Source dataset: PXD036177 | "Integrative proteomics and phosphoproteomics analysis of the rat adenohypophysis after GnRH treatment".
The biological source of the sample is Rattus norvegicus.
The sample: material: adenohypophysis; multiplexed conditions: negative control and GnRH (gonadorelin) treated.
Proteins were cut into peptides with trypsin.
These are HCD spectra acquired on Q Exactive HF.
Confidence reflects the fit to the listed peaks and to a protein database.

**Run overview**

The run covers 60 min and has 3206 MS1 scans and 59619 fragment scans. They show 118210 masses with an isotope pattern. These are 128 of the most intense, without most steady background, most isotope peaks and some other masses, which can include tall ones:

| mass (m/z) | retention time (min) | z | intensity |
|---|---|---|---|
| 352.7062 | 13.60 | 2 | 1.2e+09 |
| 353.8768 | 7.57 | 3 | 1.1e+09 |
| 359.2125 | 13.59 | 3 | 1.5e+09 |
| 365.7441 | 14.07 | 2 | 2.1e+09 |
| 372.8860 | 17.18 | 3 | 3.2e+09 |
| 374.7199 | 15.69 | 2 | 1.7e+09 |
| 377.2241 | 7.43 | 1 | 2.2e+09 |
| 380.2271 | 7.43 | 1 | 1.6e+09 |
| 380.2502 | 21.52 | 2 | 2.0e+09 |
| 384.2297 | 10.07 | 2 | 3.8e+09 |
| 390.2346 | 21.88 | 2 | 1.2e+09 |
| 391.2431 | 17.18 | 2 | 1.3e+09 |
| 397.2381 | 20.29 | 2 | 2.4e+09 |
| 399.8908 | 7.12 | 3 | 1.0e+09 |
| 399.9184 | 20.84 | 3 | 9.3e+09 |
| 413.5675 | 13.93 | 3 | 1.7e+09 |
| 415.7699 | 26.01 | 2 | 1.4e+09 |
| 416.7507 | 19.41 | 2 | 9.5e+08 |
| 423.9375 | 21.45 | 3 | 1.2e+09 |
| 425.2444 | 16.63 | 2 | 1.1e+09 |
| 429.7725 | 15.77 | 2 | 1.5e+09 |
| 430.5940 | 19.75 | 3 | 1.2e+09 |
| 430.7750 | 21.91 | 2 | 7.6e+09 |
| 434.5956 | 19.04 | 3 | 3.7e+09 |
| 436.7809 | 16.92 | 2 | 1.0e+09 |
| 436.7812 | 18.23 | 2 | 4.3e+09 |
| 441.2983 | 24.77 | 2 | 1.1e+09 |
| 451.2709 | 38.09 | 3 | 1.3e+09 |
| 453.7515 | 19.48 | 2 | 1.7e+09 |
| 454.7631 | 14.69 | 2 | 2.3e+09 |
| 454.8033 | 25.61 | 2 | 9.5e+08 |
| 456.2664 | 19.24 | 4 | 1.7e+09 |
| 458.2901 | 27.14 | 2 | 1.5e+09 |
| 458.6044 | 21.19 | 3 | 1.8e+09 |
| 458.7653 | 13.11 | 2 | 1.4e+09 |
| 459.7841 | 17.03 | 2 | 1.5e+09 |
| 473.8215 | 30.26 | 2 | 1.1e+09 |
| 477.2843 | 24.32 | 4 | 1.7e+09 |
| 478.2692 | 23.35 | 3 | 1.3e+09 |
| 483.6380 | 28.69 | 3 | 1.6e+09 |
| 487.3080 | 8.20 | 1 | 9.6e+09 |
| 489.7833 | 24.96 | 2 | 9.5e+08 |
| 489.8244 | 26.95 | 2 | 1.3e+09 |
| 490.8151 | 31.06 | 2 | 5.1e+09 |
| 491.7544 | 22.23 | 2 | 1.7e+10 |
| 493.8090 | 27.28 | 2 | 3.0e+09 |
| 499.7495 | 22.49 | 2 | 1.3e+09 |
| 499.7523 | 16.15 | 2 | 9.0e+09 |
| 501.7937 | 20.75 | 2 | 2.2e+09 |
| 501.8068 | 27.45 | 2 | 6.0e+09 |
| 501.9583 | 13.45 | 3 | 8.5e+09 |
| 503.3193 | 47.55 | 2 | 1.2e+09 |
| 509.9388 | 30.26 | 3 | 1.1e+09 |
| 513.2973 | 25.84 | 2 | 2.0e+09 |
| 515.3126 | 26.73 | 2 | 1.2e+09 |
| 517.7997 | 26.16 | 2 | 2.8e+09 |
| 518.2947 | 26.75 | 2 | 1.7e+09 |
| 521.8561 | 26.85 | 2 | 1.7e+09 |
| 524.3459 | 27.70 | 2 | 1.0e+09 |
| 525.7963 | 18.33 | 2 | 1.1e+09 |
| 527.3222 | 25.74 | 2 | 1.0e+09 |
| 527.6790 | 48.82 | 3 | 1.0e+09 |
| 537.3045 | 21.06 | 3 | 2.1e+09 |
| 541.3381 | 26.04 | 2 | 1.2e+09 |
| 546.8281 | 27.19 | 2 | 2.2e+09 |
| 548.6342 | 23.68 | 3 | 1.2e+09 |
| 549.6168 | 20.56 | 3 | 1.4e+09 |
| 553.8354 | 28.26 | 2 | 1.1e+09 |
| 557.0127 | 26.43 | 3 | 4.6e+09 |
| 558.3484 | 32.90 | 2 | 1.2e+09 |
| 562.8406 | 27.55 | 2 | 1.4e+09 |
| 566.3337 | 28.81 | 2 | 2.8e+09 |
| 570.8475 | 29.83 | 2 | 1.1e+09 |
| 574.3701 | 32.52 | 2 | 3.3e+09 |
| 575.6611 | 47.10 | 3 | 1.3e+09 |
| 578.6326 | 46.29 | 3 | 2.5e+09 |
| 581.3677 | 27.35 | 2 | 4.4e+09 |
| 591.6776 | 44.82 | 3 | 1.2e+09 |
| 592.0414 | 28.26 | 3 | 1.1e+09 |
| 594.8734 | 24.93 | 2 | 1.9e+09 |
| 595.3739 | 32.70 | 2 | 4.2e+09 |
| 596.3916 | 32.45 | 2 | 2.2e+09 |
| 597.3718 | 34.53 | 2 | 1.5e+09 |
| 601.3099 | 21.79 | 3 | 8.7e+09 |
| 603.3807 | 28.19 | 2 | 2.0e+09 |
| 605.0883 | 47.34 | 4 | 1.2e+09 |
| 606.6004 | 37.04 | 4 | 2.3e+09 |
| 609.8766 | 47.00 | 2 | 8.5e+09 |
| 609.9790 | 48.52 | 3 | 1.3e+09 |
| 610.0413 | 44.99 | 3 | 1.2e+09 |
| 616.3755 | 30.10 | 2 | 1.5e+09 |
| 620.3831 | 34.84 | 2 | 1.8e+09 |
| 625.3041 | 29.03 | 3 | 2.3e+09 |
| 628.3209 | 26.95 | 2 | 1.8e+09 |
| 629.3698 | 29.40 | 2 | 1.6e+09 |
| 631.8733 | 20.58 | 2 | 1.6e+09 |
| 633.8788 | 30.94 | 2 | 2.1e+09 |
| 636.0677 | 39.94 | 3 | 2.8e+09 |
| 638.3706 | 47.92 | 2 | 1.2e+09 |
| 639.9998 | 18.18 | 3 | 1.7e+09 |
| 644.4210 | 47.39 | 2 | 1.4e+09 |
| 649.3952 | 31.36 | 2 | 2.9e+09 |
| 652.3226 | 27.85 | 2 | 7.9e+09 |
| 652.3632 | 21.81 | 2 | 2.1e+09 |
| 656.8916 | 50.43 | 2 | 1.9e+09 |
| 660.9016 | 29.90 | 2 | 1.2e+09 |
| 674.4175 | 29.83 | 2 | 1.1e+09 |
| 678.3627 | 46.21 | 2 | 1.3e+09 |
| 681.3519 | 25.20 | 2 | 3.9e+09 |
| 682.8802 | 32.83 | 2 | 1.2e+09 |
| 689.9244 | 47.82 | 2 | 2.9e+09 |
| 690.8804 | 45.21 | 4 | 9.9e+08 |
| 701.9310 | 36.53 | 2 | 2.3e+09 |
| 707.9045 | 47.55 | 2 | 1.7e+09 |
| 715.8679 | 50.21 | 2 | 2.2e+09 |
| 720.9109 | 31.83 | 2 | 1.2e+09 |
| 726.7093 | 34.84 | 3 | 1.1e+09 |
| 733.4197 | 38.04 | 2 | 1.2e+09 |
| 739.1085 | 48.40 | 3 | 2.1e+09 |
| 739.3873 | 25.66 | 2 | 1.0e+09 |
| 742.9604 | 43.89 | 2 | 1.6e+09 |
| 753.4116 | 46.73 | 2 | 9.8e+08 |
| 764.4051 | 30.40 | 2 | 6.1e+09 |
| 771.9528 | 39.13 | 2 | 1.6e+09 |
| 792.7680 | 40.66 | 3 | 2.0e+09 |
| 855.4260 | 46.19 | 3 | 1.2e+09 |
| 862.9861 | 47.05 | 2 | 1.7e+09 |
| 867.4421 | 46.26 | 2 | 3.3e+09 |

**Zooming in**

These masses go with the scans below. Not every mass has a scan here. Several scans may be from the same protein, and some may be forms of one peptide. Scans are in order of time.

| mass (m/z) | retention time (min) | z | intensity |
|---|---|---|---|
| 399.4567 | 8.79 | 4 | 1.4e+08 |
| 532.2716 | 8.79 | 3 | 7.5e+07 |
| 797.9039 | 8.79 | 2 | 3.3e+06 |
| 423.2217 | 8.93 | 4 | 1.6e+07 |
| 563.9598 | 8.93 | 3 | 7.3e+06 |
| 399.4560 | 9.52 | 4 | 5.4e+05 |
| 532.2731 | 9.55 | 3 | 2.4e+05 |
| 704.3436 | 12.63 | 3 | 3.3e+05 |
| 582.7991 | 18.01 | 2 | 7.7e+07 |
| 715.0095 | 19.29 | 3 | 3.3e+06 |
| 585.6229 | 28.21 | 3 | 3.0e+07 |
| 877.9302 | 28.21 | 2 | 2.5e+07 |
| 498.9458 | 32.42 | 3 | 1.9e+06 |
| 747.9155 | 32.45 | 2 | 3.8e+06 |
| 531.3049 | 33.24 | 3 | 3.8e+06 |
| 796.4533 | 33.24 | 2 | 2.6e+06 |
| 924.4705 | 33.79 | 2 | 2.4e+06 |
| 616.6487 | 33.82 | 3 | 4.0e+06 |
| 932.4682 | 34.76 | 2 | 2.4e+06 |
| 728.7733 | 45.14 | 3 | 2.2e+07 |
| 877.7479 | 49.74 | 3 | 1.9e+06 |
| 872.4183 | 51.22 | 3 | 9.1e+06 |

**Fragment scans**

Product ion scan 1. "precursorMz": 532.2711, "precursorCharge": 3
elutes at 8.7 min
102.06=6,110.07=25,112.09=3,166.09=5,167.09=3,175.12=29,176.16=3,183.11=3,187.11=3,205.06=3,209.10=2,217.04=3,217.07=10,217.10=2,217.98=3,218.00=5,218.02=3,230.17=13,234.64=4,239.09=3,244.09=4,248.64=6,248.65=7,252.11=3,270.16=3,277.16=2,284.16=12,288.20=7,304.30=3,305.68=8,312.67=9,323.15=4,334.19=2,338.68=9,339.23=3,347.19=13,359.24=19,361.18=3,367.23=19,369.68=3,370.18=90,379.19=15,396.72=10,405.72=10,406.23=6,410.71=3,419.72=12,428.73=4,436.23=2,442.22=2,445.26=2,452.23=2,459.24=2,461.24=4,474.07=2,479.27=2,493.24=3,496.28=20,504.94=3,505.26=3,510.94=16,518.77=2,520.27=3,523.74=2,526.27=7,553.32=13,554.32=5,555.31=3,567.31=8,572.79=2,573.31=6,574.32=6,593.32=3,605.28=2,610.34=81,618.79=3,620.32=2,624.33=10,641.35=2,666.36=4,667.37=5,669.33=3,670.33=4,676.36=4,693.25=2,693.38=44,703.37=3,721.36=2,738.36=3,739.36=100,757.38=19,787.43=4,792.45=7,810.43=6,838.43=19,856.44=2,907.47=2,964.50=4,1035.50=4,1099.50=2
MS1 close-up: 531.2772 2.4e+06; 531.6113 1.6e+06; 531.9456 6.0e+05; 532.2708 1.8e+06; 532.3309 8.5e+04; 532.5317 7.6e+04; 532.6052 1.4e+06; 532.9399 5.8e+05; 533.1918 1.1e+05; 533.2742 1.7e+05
Matches: {"(tmt)-HEAGDVM(ox)GGHAIR": "almost certain"}
Fragment ions:
b5 739.36
b5^2+ 370.18
y6 610.34
y7-CH4SO 693.38
y1 175.12
imm(H) 110.07
b1 367.23
y3 359.24
b6 838.43
y7 757.38
parent-CH4SO^3+ 510.94
y7^2+ 379.19
y7-CH4SO^2+ 347.19
y5 553.32
cleaved tag 230.17
b3^2+ 284.16
b6^2+ 419.72
b4 624.33
b4^2+ 312.67
y6^2+ 305.68
b3 567.31
y8-CH4SO 792.45
parent-H2O^3+ 526.27
y2 288.20
y4^2+ 248.65
a6 810.43
b2^2+ 248.64
imm(E) 102.06
y8^2+ 428.73
b9-CH4SO 1035.50
internal-GGHA 323.15
y10-CH4SO 964.50
internal-AGD 244.09
internal-GGH 252.11
b5-H2O^2+ 361.18
a1 339.23
b7^2+ 493.24
b10^2+ 618.79
y6-NH3 593.32
b6-H2O^2+ 410.71
internal-M(ox)G 205.06
imm(R-NH3) 112.09
y5^2+ 277.16
internal-HA 209.10
b9 1099.50
y9-CH4SO 907.47
y4-NH3 479.27
y8 856.44

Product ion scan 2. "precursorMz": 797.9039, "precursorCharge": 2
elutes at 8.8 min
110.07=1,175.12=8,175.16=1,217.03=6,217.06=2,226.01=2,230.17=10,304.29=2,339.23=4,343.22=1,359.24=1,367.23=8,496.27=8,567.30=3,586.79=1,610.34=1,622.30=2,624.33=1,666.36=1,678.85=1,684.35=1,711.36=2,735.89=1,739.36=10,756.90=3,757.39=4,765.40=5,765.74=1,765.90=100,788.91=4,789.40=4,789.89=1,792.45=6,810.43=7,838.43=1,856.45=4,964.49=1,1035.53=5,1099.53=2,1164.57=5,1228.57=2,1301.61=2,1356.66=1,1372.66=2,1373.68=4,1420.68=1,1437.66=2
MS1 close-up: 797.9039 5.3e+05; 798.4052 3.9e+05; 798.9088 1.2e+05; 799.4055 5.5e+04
Same neutral mass as scan 1, in a different charge state and at about the same time. Recurring here: that scan's b4, b5, b6, y1, y3, y6, y7 and y8.
Matches: {"(tmt)-HEAGDVM(ox)GGHAIR": "almost certain"}
Fragment ions:
parent-CH4SO^2+ 765.90
cleaved tag 230.17
b5 739.36
b1 367.23
b2 496.27
y1 175.12
a6 810.43
y8-CH4SO 792.45
y12-CH4SO 1164.57
y11-CH4SO 1035.53
y8 856.45
y7 757.39
a1 339.23
parent-NH3^2+ 789.40
parent-H2O^2+ 788.91
b3 567.30
y11 1099.53
a5 711.36
y12 1228.57
y10-CH4SO 964.49
y6 610.34
imm(H) 110.07
b6 838.43
b4 624.33
b12 1420.68
y3 359.24

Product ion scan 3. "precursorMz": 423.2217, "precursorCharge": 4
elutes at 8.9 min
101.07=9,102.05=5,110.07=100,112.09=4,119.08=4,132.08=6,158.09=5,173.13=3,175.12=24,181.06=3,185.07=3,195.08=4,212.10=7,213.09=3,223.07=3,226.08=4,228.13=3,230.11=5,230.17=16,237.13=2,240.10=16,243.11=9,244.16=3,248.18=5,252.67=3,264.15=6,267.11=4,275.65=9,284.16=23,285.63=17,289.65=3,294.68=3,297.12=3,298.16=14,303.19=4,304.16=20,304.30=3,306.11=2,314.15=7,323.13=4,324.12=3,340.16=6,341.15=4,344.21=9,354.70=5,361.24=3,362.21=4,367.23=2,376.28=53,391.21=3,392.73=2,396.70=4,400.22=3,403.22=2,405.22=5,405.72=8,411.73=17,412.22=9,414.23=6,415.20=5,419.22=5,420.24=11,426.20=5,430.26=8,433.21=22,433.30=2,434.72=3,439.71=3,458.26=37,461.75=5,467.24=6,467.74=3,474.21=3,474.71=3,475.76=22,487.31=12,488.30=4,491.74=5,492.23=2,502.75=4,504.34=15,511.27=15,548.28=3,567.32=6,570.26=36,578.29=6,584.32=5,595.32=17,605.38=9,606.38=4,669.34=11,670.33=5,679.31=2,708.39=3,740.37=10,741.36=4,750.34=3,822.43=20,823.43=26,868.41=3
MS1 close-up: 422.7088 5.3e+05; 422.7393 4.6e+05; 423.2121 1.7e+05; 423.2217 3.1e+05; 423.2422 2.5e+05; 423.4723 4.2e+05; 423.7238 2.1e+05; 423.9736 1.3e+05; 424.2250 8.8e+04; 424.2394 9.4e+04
Matches: {"(tmt)-NNHLNQAVHEER": "almost certain"}
Fragment ions:
imm(H) 110.07
b2 458.26
y4 570.26
y1 175.12
y3 433.21
b6^2+ 475.76
y2 304.16
b5^2+ 411.73
y4^2+ 285.63
b3 595.32
cleaved tag 230.17
b7^2+ 511.27
b3^2+ 298.16
y5 669.34
y6 740.37
b1 344.21
internal-NQ 243.11
imm(Q) 101.07
a2 430.26
internal-NQA 314.15
a3 567.32
b3-NH3 578.29
b6-NH3^2+ 467.24
y8^2+ 491.74
imm(E) 102.05
y3-H2O 415.20
b4^2+ 354.70
y1-NH3 158.09
y7-NH3^2+ 426.20
internal-HE 267.11
imm(R-NH3) 112.09
b7-NH3^2+ 502.75
y9^2+ 548.28
internal-LN 228.13
y7^2+ 434.72
b3-NH3^2+ 289.65
internal-VH 237.13
b5-NH3^2+ 403.22

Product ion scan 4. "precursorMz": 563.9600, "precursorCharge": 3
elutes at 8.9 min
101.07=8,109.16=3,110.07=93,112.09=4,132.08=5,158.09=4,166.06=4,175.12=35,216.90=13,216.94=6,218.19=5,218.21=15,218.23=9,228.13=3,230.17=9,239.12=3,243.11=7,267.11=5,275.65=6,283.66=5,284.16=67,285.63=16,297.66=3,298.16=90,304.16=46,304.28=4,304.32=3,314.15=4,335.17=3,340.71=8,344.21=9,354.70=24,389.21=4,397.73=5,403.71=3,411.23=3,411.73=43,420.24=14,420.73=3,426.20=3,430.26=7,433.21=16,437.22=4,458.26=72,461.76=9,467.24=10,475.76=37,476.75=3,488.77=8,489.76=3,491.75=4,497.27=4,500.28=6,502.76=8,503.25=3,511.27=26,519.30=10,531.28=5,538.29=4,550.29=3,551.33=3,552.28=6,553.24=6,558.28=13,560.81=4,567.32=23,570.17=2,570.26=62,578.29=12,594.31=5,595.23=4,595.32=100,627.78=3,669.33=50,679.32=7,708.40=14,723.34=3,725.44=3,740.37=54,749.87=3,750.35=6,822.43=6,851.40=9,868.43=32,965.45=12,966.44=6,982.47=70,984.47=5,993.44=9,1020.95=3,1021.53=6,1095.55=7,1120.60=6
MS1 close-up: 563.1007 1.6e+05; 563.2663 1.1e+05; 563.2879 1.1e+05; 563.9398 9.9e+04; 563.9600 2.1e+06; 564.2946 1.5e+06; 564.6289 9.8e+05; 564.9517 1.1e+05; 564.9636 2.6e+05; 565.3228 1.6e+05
The same neutral mass as scan 3, in a different charge state and at about the same time. Shared peaks include scan 3's y1, y2, y3, y4, y4^2+, y5, y6 and y8^2+.
Matches: {"(tmt)-NNHLNQAVHEER": "almost certain"}
Fragment ions:
b3 595.32
imm(H) 110.07
b3^2+ 298.16
b2 458.26
y8 982.47
y4 570.26
y6 740.37
y5 669.33
y2 304.16
b5^2+ 411.73
b6^2+ 475.76
y1 175.12
y7 868.43
b7^2+ 511.27
b4^2+ 354.70
a3 567.32
y3 433.21
y4^2+ 285.63
b4 708.40
parent-NH3^3+ 558.28
y8-NH3 965.45
b3-NH3 578.29
b6-NH3^2+ 467.24
y7-NH3 851.40
b1 344.21
cleaved tag 230.17
imm(Q) 101.07
b7-NH3^2+ 502.76
a2 430.26
internal-NQ 243.11
y9 1095.55
y4-NH3 553.24
b8 1120.60
internal-HE 267.11
y8^2+ 491.75
internal-NQA 314.15
b8^2+ 560.81
y1-NH3 158.09
imm(R-NH3) 112.09
y6-NH3 723.34
y5^2+ 335.17
internal-LN 228.13
b11-NH3^2+ 749.87
y7-NH3^2+ 426.20
internal-HE-CO 239.12

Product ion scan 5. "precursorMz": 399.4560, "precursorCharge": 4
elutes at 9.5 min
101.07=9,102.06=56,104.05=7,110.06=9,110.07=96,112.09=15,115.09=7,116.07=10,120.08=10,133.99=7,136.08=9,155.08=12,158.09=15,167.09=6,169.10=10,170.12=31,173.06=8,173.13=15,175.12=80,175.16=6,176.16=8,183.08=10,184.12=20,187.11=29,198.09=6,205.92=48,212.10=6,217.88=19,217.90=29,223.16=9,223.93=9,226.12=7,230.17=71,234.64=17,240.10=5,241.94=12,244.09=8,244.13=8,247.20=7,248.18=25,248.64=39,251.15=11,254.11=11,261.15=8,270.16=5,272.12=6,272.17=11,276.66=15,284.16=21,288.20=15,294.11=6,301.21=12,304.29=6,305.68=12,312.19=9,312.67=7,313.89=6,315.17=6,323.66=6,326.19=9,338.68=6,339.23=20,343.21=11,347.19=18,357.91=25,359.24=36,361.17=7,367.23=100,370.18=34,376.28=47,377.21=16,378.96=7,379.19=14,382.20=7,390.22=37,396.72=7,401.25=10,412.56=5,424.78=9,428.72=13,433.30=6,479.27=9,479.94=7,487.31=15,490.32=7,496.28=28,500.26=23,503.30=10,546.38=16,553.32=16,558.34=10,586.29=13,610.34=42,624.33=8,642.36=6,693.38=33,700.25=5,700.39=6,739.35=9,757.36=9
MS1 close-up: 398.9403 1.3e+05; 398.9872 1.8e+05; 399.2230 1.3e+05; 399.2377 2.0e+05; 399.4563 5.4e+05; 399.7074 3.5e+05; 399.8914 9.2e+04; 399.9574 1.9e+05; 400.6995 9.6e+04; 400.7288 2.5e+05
The same neutral mass as scan 2, at another charge. The peaks in common include that scan's b1, b2, b4, b5, y1, y3 and y6.
Matches: {"(tmt)-HEAGDVM(ox)GGHAIR": "almost certain"}
Fragment ions:
b1 367.23
imm(H) 110.07
y1 175.12
cleaved tag 230.17
imm(E) 102.06
y6 610.34
b2^2+ 248.64
y3 359.24
b5^2+ 370.18
y7-CH4SO 693.38
b2 496.28
b3^2+ 284.16
b1^2+ 184.12
a1 339.23
y7-CH4SO^2+ 347.19
y5 553.32
imm(R-NH3) 112.09
y2 288.20
y1-NH3 158.09
y7^2+ 379.19
y8^2+ 428.72
y6^2+ 305.68
y7 757.36
y4-NH3 479.27
b5 739.35
b4 624.33
internal-AGD 244.09
b5-H2O^2+ 361.17
b4^2+ 312.67
imm(M) 104.05
internal-GDV 272.12

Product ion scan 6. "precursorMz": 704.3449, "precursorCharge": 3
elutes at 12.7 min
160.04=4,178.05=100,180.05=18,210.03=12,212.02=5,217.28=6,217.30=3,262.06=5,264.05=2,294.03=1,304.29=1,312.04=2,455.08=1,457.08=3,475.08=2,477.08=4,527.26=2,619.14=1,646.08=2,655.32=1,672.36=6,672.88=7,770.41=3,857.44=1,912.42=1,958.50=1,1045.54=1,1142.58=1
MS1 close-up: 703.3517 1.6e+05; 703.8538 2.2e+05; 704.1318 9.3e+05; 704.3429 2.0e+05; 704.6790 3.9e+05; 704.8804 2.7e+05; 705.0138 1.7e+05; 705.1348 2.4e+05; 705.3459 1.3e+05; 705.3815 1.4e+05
Matches: {"(tmt)-C(cam)HQQEGPSTSPQIQER": "highly likely"}
Fragment ions:
y6 770.41
b2 527.26
y7 857.44
b3 655.32
y10 1142.58
b5 912.42
y9 1045.54
y8 958.50

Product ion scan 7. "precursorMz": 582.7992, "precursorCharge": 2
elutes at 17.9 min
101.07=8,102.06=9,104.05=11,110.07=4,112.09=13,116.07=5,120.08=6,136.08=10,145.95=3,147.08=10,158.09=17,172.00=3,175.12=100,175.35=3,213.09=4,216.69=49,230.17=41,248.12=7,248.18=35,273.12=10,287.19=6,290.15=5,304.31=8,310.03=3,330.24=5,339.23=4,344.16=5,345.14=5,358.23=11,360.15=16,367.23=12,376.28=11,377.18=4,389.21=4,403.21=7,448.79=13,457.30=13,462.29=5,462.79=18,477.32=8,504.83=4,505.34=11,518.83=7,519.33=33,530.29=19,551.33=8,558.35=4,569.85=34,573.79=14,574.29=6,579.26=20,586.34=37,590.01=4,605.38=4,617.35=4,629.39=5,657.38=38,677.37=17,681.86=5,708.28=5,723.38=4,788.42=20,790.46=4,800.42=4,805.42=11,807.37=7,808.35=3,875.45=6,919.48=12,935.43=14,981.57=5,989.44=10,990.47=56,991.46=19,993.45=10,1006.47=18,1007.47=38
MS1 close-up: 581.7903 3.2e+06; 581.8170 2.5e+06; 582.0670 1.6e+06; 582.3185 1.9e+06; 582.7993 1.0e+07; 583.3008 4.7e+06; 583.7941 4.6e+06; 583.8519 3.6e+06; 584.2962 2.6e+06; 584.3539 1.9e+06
Matches: {"(tmt)-GAVEAMSDR": "almost certain"}
Fragment ions:
y1 175.12
b8 990.47
cleaved tag 230.17
b5 657.38
b4 586.34
y5 579.26
b6 788.42
y1-NH3 158.09
y3-NH3 360.15
parent-H2O^2+ 573.79
b3 457.30
imm(R-NH3) 112.09
b2 358.23
imm(M) 104.05
y2-NH3 273.12
imm(E) 102.06
y7 807.37
b1 287.19
b7 875.45
parent-NH3^2+ 574.29
a2 330.24
a5 629.39
y2 290.15
y3 377.18

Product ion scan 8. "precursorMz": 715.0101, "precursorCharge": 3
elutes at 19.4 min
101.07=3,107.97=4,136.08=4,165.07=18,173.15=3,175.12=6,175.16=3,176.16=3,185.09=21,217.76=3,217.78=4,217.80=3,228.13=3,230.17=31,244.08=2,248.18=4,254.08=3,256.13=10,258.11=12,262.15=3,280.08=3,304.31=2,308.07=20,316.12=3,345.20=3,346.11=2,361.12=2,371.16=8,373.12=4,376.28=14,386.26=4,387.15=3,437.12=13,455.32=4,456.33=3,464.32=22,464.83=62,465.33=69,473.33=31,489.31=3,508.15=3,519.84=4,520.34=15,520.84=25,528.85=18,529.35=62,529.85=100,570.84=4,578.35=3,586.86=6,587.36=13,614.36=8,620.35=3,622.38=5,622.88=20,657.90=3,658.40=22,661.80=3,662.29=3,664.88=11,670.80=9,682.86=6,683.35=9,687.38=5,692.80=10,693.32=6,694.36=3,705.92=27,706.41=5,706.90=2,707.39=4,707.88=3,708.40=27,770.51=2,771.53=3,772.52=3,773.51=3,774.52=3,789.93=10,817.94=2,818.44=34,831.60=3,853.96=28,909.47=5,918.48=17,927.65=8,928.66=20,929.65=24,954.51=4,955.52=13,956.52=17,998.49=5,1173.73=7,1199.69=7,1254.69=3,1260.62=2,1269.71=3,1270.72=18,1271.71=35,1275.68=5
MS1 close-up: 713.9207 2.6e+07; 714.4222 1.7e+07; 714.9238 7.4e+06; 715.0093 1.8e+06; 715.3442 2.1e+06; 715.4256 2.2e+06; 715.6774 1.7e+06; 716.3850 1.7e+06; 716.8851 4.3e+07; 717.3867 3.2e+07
Matches: {"M(ox)C(cam)EAGYSTSYK(tmt)EDK(tmt)": "almost certain"}
Fragment ions:
y10^2+ 818.44
cleaved tag 230.17
y11^2+ 853.96
y8^2+ 708.40
b2 308.07
y12^2+ 918.48
y1 376.28
b3 437.12
y7^2+ 664.88
y9^2+ 789.93
y6^2+ 614.36
y13^2+ 998.49
y12-H2O^2+ 909.47
b3-CH4SO 373.12
y5^2+ 570.84
imm(Y) 136.08
b4 508.15
y3 620.35
y4^2+ 489.31
a2 280.08
b2-CH4SO 244.08

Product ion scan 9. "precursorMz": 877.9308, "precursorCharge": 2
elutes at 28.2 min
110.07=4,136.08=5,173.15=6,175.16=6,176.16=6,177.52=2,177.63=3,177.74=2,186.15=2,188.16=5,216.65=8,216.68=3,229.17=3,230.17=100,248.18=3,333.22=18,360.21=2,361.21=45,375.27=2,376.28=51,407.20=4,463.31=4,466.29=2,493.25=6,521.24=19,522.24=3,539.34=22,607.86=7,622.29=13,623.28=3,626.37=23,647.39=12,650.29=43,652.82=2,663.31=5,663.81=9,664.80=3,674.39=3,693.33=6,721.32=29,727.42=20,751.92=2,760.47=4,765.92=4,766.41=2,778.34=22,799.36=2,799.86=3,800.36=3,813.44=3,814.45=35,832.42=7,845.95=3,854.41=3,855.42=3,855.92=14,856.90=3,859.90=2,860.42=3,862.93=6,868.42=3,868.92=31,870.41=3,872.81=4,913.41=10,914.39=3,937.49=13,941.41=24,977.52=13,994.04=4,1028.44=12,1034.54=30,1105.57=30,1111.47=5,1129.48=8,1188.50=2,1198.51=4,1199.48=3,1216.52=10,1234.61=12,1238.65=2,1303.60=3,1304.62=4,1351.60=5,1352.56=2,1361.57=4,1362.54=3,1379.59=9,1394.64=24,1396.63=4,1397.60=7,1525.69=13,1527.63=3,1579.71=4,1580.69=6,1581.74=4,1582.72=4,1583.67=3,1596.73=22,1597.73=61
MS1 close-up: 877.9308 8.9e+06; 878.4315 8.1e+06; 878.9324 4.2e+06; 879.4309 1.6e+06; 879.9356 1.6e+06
Matches: {"(tmt)-MC(cam)EAGYSTSYK(tmt)": "almost certain"}
Fragment ions:
cleaved tag 230.17
y1 376.28
b1 361.21
b3 650.29
y5 814.45
parent-H2O^2+ 868.92
y7 1034.54
y8 1105.57
b4 721.32
b6 941.41
y10 1394.64
y3 626.37
y2 539.34
b5 778.34
y4 727.42
b2 521.24
a1 333.22
a3 622.29
y6 977.52
b7 1028.44
y9 1234.61
a6 913.41
b9 1216.52
b10 1379.59
b8 1129.48
a2 493.25
a4 693.33
b8-H2O 1111.47
imm(Y) 136.08
a10 1351.60
b10-H2O 1361.57
b9-H2O 1198.51

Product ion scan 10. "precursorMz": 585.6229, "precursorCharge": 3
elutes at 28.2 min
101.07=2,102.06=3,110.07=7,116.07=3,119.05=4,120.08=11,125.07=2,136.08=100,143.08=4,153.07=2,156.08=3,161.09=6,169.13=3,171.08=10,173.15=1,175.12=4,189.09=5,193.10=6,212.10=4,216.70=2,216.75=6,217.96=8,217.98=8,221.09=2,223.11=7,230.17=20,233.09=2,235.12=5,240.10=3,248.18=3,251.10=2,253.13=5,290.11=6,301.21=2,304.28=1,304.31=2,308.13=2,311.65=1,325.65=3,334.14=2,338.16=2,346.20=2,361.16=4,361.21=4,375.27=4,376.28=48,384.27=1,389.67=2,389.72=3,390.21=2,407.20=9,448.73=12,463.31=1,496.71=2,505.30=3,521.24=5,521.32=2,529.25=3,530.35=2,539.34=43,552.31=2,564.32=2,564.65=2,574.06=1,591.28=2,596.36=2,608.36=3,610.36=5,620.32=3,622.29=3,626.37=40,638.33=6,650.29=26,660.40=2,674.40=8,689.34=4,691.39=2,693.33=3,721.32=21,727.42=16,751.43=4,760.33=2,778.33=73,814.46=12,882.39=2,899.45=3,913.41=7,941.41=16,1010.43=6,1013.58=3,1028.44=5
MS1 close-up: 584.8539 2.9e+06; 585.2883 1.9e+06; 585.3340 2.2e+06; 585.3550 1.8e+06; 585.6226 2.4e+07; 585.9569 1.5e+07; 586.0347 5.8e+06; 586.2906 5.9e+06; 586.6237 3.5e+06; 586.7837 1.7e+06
Same neutral mass as scan 9, in a different charge state and at about the same time. Recurring here: scan 9's b5, b6, b7, y1, y2, y3, y4 and y5.
Matches: {"(tmt)-MC(cam)EAGYSTSYK(tmt)": "almost certain"}
Fragment ions:
imm(Y) 136.08
b5 778.33
y1 376.28
y2 539.34
y3 626.37
b3 650.29
b4 721.32
cleaved tag 230.17
b6 941.41
y4 727.42
y5 814.46
internal-ST-H2O 171.08
a6 913.41
internal-YS-CO 223.11
internal-ST-CO 161.09
internal-GY-CO 193.10
b7-H2O 1010.43
internal-GYS-H2O 290.11
internal-ST 189.09
b2 521.24
b7 1028.44
b1 361.21
imm(E) 102.06
a4 693.33
a3 622.29
y3-H2O 608.36
internal-YS 251.10
internal-GY 221.09
internal-YS-H2O 233.09
b5-H2O 760.33
internal-GYS 308.13

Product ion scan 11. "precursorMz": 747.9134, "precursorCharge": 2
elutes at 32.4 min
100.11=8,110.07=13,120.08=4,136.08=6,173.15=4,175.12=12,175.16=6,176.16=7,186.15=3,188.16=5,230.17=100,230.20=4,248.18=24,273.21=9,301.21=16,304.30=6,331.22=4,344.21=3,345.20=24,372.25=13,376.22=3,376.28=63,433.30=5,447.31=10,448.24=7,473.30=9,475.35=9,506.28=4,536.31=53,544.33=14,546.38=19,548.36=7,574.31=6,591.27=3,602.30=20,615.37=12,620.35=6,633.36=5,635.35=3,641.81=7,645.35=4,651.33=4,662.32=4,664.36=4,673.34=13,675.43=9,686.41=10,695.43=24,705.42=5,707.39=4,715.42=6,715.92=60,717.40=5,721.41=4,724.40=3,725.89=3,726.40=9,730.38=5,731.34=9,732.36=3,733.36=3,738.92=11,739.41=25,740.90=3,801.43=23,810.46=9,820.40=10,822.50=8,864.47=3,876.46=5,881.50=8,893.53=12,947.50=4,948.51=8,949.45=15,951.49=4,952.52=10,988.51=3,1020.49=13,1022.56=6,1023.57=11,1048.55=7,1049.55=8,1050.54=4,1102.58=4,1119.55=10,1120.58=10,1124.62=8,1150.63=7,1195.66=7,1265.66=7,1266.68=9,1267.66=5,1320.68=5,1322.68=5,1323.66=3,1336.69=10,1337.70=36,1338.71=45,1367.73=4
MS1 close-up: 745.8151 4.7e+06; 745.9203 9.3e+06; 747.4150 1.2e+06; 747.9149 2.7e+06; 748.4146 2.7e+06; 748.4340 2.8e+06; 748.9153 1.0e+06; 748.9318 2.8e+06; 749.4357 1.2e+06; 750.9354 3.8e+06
Matches: {"(tmt)-DQEAFEAVK(tmt)": "almost certain"}
Fragment ions:
cleaved tag 230.17
y1 376.28
parent-NH3^2+ 739.41
b1 345.20
b3 602.30
y3 546.38
b6 949.45
b7 1020.49
b4 673.34
y6 893.53
parent-H2O^2+ 738.92
b8 1119.55
b5 820.40
y4 675.43
y2 475.35
y5 822.50
y8 1150.63
y7 1022.56
a3 574.31
imm(F) 120.08
Likely also present: (tmt)-AATAAADFTAK(tmt)/2 at m/z 748.43, with b2 372.25, y2 447.31, b4 544.33, y3 548.36, b5 615.37, b6 686.41, y4 695.43, b7 801.43, y5 810.46, y6 881.50, b8 948.51, y8 1023.57, b9 1049.55, b10 1120.58, y9 1124.62, y10 1195.66

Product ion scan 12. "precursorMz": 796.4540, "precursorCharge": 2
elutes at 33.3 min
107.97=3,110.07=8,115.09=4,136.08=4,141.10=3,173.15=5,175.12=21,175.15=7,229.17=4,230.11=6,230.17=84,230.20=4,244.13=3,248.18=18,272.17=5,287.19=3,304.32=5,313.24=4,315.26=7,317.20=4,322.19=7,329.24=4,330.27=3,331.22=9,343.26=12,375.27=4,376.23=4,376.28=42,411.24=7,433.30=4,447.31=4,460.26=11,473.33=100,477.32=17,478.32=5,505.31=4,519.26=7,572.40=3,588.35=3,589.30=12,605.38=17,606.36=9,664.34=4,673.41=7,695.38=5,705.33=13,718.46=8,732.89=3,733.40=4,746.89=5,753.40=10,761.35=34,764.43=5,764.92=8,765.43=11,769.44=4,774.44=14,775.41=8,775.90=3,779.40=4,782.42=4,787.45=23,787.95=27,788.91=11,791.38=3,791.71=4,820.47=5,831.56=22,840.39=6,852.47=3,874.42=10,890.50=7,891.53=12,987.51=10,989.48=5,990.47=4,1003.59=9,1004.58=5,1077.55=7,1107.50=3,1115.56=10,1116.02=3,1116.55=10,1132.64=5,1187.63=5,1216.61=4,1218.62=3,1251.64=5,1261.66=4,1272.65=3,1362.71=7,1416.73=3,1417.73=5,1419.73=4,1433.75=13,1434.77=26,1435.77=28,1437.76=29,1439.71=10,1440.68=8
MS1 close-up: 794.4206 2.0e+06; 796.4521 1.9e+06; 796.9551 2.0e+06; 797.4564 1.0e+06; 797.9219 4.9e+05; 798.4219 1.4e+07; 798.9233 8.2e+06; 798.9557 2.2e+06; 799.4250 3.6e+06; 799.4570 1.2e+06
Matches: {"(tmt)-TEEGDLLQTK(tmt)": "almost certain"}
Fragment ions:
cleaved tag 230.17
y1 376.28
b5 761.35
parent-NH3^2+ 787.95
parent-H2O^2+ 787.45
y5 831.56
y2 477.32
y3 605.38
b3 589.30
b2 460.26
b7 987.51
b6 874.42
b8 1115.56
y7 1003.59
b1 331.22
y4 718.46
y8 1132.64
b9 1216.61
y9 1261.66
y3-NH3 588.35

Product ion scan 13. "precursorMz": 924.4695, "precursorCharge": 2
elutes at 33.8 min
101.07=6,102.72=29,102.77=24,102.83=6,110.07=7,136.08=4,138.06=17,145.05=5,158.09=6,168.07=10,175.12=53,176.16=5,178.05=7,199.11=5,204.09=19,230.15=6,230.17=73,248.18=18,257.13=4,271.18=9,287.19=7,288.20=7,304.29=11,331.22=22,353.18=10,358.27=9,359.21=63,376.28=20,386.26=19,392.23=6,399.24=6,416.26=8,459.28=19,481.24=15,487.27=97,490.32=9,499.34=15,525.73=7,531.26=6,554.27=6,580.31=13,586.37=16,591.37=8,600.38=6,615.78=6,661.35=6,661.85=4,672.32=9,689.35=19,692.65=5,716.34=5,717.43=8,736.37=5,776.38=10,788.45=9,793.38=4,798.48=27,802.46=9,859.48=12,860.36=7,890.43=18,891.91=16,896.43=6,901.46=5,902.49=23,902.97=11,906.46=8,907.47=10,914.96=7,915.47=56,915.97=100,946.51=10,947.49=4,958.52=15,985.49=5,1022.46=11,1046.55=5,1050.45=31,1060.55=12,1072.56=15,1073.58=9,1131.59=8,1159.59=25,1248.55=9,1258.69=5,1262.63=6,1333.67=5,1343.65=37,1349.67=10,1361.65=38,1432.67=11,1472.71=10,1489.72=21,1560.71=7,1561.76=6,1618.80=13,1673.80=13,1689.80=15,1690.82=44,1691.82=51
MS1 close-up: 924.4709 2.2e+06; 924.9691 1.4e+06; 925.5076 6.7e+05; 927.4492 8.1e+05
Matches: {"(tmt)-EQW(ox)SNC(cam)PTIAQIR": "highly likely"}
Fragment ions:
parent-H2O^2+ M+1 915.97
b2 487.27
cleaved tag 230.17
b1 359.21
parent-H2O^2+ 915.47
y1 175.12
b9 1361.65
b6 1050.45
y7 798.48
y10 1159.59
a1 331.22
y12 1489.72
b3 689.35
a2 459.28
b5 890.43
y9 1072.56
y8 958.52
b12 1673.80
b10 1432.67
a6 1022.46
b4 776.38
y12-NH3 1472.71
y2-NH3 271.18
b8 1248.55
b3-NH3 672.32
y3 416.26
y2 288.20
imm(Q) 101.07
y1-NH3 158.09
y5 600.38
a3 661.35
y3-NH3 399.24
y12-H2O^2+ 736.37
internal-PT 199.11

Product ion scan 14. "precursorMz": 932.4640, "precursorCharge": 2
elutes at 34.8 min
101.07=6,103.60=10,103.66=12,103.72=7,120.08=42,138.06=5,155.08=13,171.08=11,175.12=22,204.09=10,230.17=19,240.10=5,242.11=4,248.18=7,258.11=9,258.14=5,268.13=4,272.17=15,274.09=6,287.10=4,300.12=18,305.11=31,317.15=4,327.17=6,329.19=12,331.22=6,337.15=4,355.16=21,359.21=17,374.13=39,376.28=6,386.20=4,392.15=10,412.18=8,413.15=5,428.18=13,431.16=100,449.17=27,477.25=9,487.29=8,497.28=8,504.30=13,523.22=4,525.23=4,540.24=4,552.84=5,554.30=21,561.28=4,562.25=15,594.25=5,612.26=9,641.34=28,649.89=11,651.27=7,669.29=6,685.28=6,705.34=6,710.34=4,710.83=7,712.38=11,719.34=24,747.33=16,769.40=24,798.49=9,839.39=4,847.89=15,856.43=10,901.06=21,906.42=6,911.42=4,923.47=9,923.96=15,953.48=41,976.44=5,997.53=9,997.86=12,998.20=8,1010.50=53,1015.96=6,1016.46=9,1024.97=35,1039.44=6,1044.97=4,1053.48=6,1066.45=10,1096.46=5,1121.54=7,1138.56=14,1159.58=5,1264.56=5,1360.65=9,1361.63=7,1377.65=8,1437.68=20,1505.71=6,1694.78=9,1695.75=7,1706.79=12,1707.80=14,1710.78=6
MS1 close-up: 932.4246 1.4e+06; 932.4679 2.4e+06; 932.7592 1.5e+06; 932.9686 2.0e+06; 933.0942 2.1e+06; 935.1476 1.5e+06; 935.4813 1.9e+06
Matches: {"(tmt)-EQW(diox)SNC(cam)PTIAQIR": "about even"}
Fragment ions:
y1 175.12
cleaved tag 230.17
b1 359.21
parent-NH3^2+ 923.96
b6 1066.45
y7 798.49
parent-H2O^2+ 923.47
y11-NH3 1360.65
b9 1377.65
b5 906.42
b3 705.34
a1 331.22
y12 1505.71
imm(Q) 101.07
y10 1159.58
b8 1264.56

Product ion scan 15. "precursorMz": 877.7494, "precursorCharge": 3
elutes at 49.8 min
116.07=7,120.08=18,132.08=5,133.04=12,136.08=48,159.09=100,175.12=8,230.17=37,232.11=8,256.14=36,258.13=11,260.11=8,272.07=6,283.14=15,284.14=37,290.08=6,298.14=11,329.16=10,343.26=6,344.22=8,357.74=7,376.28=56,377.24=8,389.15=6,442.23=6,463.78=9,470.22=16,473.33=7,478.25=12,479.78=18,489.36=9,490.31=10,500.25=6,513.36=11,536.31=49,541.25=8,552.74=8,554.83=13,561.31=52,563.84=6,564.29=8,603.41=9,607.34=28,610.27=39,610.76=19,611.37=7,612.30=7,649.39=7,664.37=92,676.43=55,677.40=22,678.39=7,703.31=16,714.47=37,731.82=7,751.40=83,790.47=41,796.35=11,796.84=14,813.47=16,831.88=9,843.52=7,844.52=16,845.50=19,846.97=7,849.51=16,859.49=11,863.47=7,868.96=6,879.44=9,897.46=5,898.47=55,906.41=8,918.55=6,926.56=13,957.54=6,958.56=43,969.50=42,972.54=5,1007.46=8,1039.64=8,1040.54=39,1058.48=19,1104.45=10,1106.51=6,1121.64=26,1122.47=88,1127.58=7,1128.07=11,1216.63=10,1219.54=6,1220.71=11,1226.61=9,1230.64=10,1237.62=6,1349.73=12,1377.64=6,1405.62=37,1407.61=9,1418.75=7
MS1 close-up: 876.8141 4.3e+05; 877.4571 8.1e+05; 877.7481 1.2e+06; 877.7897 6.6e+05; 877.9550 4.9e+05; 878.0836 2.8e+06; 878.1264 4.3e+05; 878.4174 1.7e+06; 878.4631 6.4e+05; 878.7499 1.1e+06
Matches: {"(tmt)-M(ox)TPTDDTDPWWAAFSGAC(cam)K(tmt)": "almost certain"}
Fragment ions:
imm(W) 159.09
y4 664.37
y5 751.40
y1 376.28
y6 898.47
y2 536.31
y7 969.50
y8 1040.54
b10 1405.62
cleaved tag 230.17
y3 607.34
b8-CH4SO 1058.48
imm(F) 120.08
internal-PWW 470.22
imm(C(cam)) 133.04
b2 478.25
internal-WAA 329.16
y9 1226.61
internal-PWWA 541.25
b7 1007.46
b6 906.41
b9 1219.54

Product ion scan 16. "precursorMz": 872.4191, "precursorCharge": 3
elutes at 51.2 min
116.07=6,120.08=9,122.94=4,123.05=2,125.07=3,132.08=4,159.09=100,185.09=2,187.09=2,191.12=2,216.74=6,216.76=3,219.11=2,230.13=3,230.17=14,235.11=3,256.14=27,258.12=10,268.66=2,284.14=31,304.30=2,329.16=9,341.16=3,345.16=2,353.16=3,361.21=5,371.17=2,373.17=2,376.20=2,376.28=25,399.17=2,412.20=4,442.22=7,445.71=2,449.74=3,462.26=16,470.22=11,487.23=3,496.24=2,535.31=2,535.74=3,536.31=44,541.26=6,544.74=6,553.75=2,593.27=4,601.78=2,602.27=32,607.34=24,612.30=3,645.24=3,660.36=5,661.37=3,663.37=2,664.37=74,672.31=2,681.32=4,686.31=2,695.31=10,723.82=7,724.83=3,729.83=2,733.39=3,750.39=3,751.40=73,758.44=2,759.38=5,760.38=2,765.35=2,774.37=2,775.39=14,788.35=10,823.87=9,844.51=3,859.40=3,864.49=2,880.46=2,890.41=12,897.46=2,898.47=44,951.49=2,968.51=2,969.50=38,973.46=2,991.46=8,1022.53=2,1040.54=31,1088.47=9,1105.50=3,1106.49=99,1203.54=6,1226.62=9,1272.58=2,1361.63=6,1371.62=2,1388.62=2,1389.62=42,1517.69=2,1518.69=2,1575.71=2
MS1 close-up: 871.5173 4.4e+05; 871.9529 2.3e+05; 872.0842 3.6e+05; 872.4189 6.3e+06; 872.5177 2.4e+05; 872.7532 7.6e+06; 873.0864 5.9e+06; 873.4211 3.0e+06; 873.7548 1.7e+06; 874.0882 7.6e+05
Against scan 15, this peptide measures about 15.99 Da lighter. The peaks in common include scan 15's y2, y3, y4, y5, y6, y7, y8 and y9. Shifted by that mass: that scan's b2 to 462.26, b6 to 890.41, b7 to 991.46, b9 to 1203.54, b10 to 1389.62.
Matches: {"(tmt)-MTPTDDTDPWWAAFSGAC(cam)K(tmt)": "almost certain"}
Fragment ions:
imm(W) 159.09
b8 1106.49
y4 664.37
y5 751.40
y6 898.47
y2 536.31
b10 1389.62
y7 969.50
internal-PW 284.14
y8 1040.54
internal-PW-CO 256.14
y1 376.28
y3 607.34
b2 462.26
b5 775.39
cleaved tag 230.17
b6 890.41
internal-PWW 470.22
internal-WA 258.12
y9 1226.62
internal-WAA 329.16
b8-H2O 1088.47
imm(F) 120.08
b7 991.46
a10 1361.63
internal-PWWA 541.26
b9 1203.54
b4 660.36
b1 361.21
internal-PTDDTD 645.24
y5-H2O 733.39
y6^2+ 449.74
internal-PWWAA 612.30
internal-FS 235.11
y16^3+ 686.31
b7-H2O 973.46
internal-AF-CO 191.12
internal-AF 219.11
b10-H2O 1371.62
internal-DPW 399.17
internal-WW 373.17
y6-H2O 880.46
y8-H2O 1022.53
y5^2+ 376.20
y2^2+ 268.66
y7-H2O 951.49
b11 1575.71

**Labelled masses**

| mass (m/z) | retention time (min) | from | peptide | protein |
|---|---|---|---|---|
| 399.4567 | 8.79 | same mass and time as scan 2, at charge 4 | (tmt)-HEAGDVM(ox)GGHAIR | Ctsb |
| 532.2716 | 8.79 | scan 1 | (tmt)-HEAGDVM(ox)GGHAIR | Ctsb |
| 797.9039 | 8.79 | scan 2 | (tmt)-HEAGDVM(ox)GGHAIR | Ctsb |
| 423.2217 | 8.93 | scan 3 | (tmt)-NNHLNQAVHEER | Ralbp1 |
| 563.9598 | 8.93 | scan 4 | (tmt)-NNHLNQAVHEER | Ralbp1 |
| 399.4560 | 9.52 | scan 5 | (tmt)-HEAGDVM(ox)GGHAIR | Ctsb |
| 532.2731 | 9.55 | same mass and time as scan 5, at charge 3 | (tmt)-HEAGDVM(ox)GGHAIR | Ctsb |
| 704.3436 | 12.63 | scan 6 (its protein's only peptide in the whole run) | (tmt)-C(cam)HQQEGPSTSPQIQER | Zfp212 (rests on one peptide) |
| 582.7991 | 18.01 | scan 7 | (tmt)-GAVEAMSDR | Ctsb |
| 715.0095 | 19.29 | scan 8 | M(ox)C(cam)EAGYSTSYK(tmt)EDK(tmt) | Ctsb |
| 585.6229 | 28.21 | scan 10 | (tmt)-MC(cam)EAGYSTSYK(tmt) | Ctsb |
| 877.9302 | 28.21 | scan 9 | (tmt)-MC(cam)EAGYSTSYK(tmt) | Ctsb |
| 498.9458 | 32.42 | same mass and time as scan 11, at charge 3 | (tmt)-DQEAFEAVK(tmt) | Smc2 |
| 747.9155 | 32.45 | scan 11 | (tmt)-DQEAFEAVK(tmt) | Smc2 |
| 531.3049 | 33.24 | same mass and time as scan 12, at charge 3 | (tmt)-TEEGDLLQTK(tmt) | Smc2 |
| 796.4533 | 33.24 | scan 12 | (tmt)-TEEGDLLQTK(tmt) | Smc2 |
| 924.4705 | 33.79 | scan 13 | (tmt)-EQW(ox)SNC(cam)PTIAQIR | Ctsb |
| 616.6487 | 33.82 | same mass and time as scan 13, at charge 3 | (tmt)-EQW(ox)SNC(cam)PTIAQIR | Ctsb |
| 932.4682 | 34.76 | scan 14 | (tmt)-EQW(diox)SNC(cam)PTIAQIR (only a guess) | Ctsb, if the peptide is right |
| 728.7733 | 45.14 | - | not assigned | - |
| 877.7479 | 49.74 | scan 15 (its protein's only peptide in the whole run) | (tmt)-M(ox)TPTDDTDPWWAAFSGAC(cam)K(tmt) | Acy1a (or a close relative) (rests on one peptide) |
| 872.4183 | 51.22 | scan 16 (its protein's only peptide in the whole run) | (tmt)-MTPTDDTDPWWAAFSGAC(cam)K(tmt) | Acy1a (or a close relative) (rests on one peptide) |

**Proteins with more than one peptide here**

- Scans 1, 2, 5, 7, 8, 9, 10 and 13: 5 peptides of Cathepsin B (Ctsb, P00787). These scans cover residues 88-100, 112-120, 210-223 and 269-281 of its 339 residues. Scan 14 may belong here too.
- Scans 11 and 12: 2 peptides of Structural maintenance of chromosomes protein (Smc2, D4A5Q2). These scans cover residues 447-455 and 723-732 of its 1191 residues.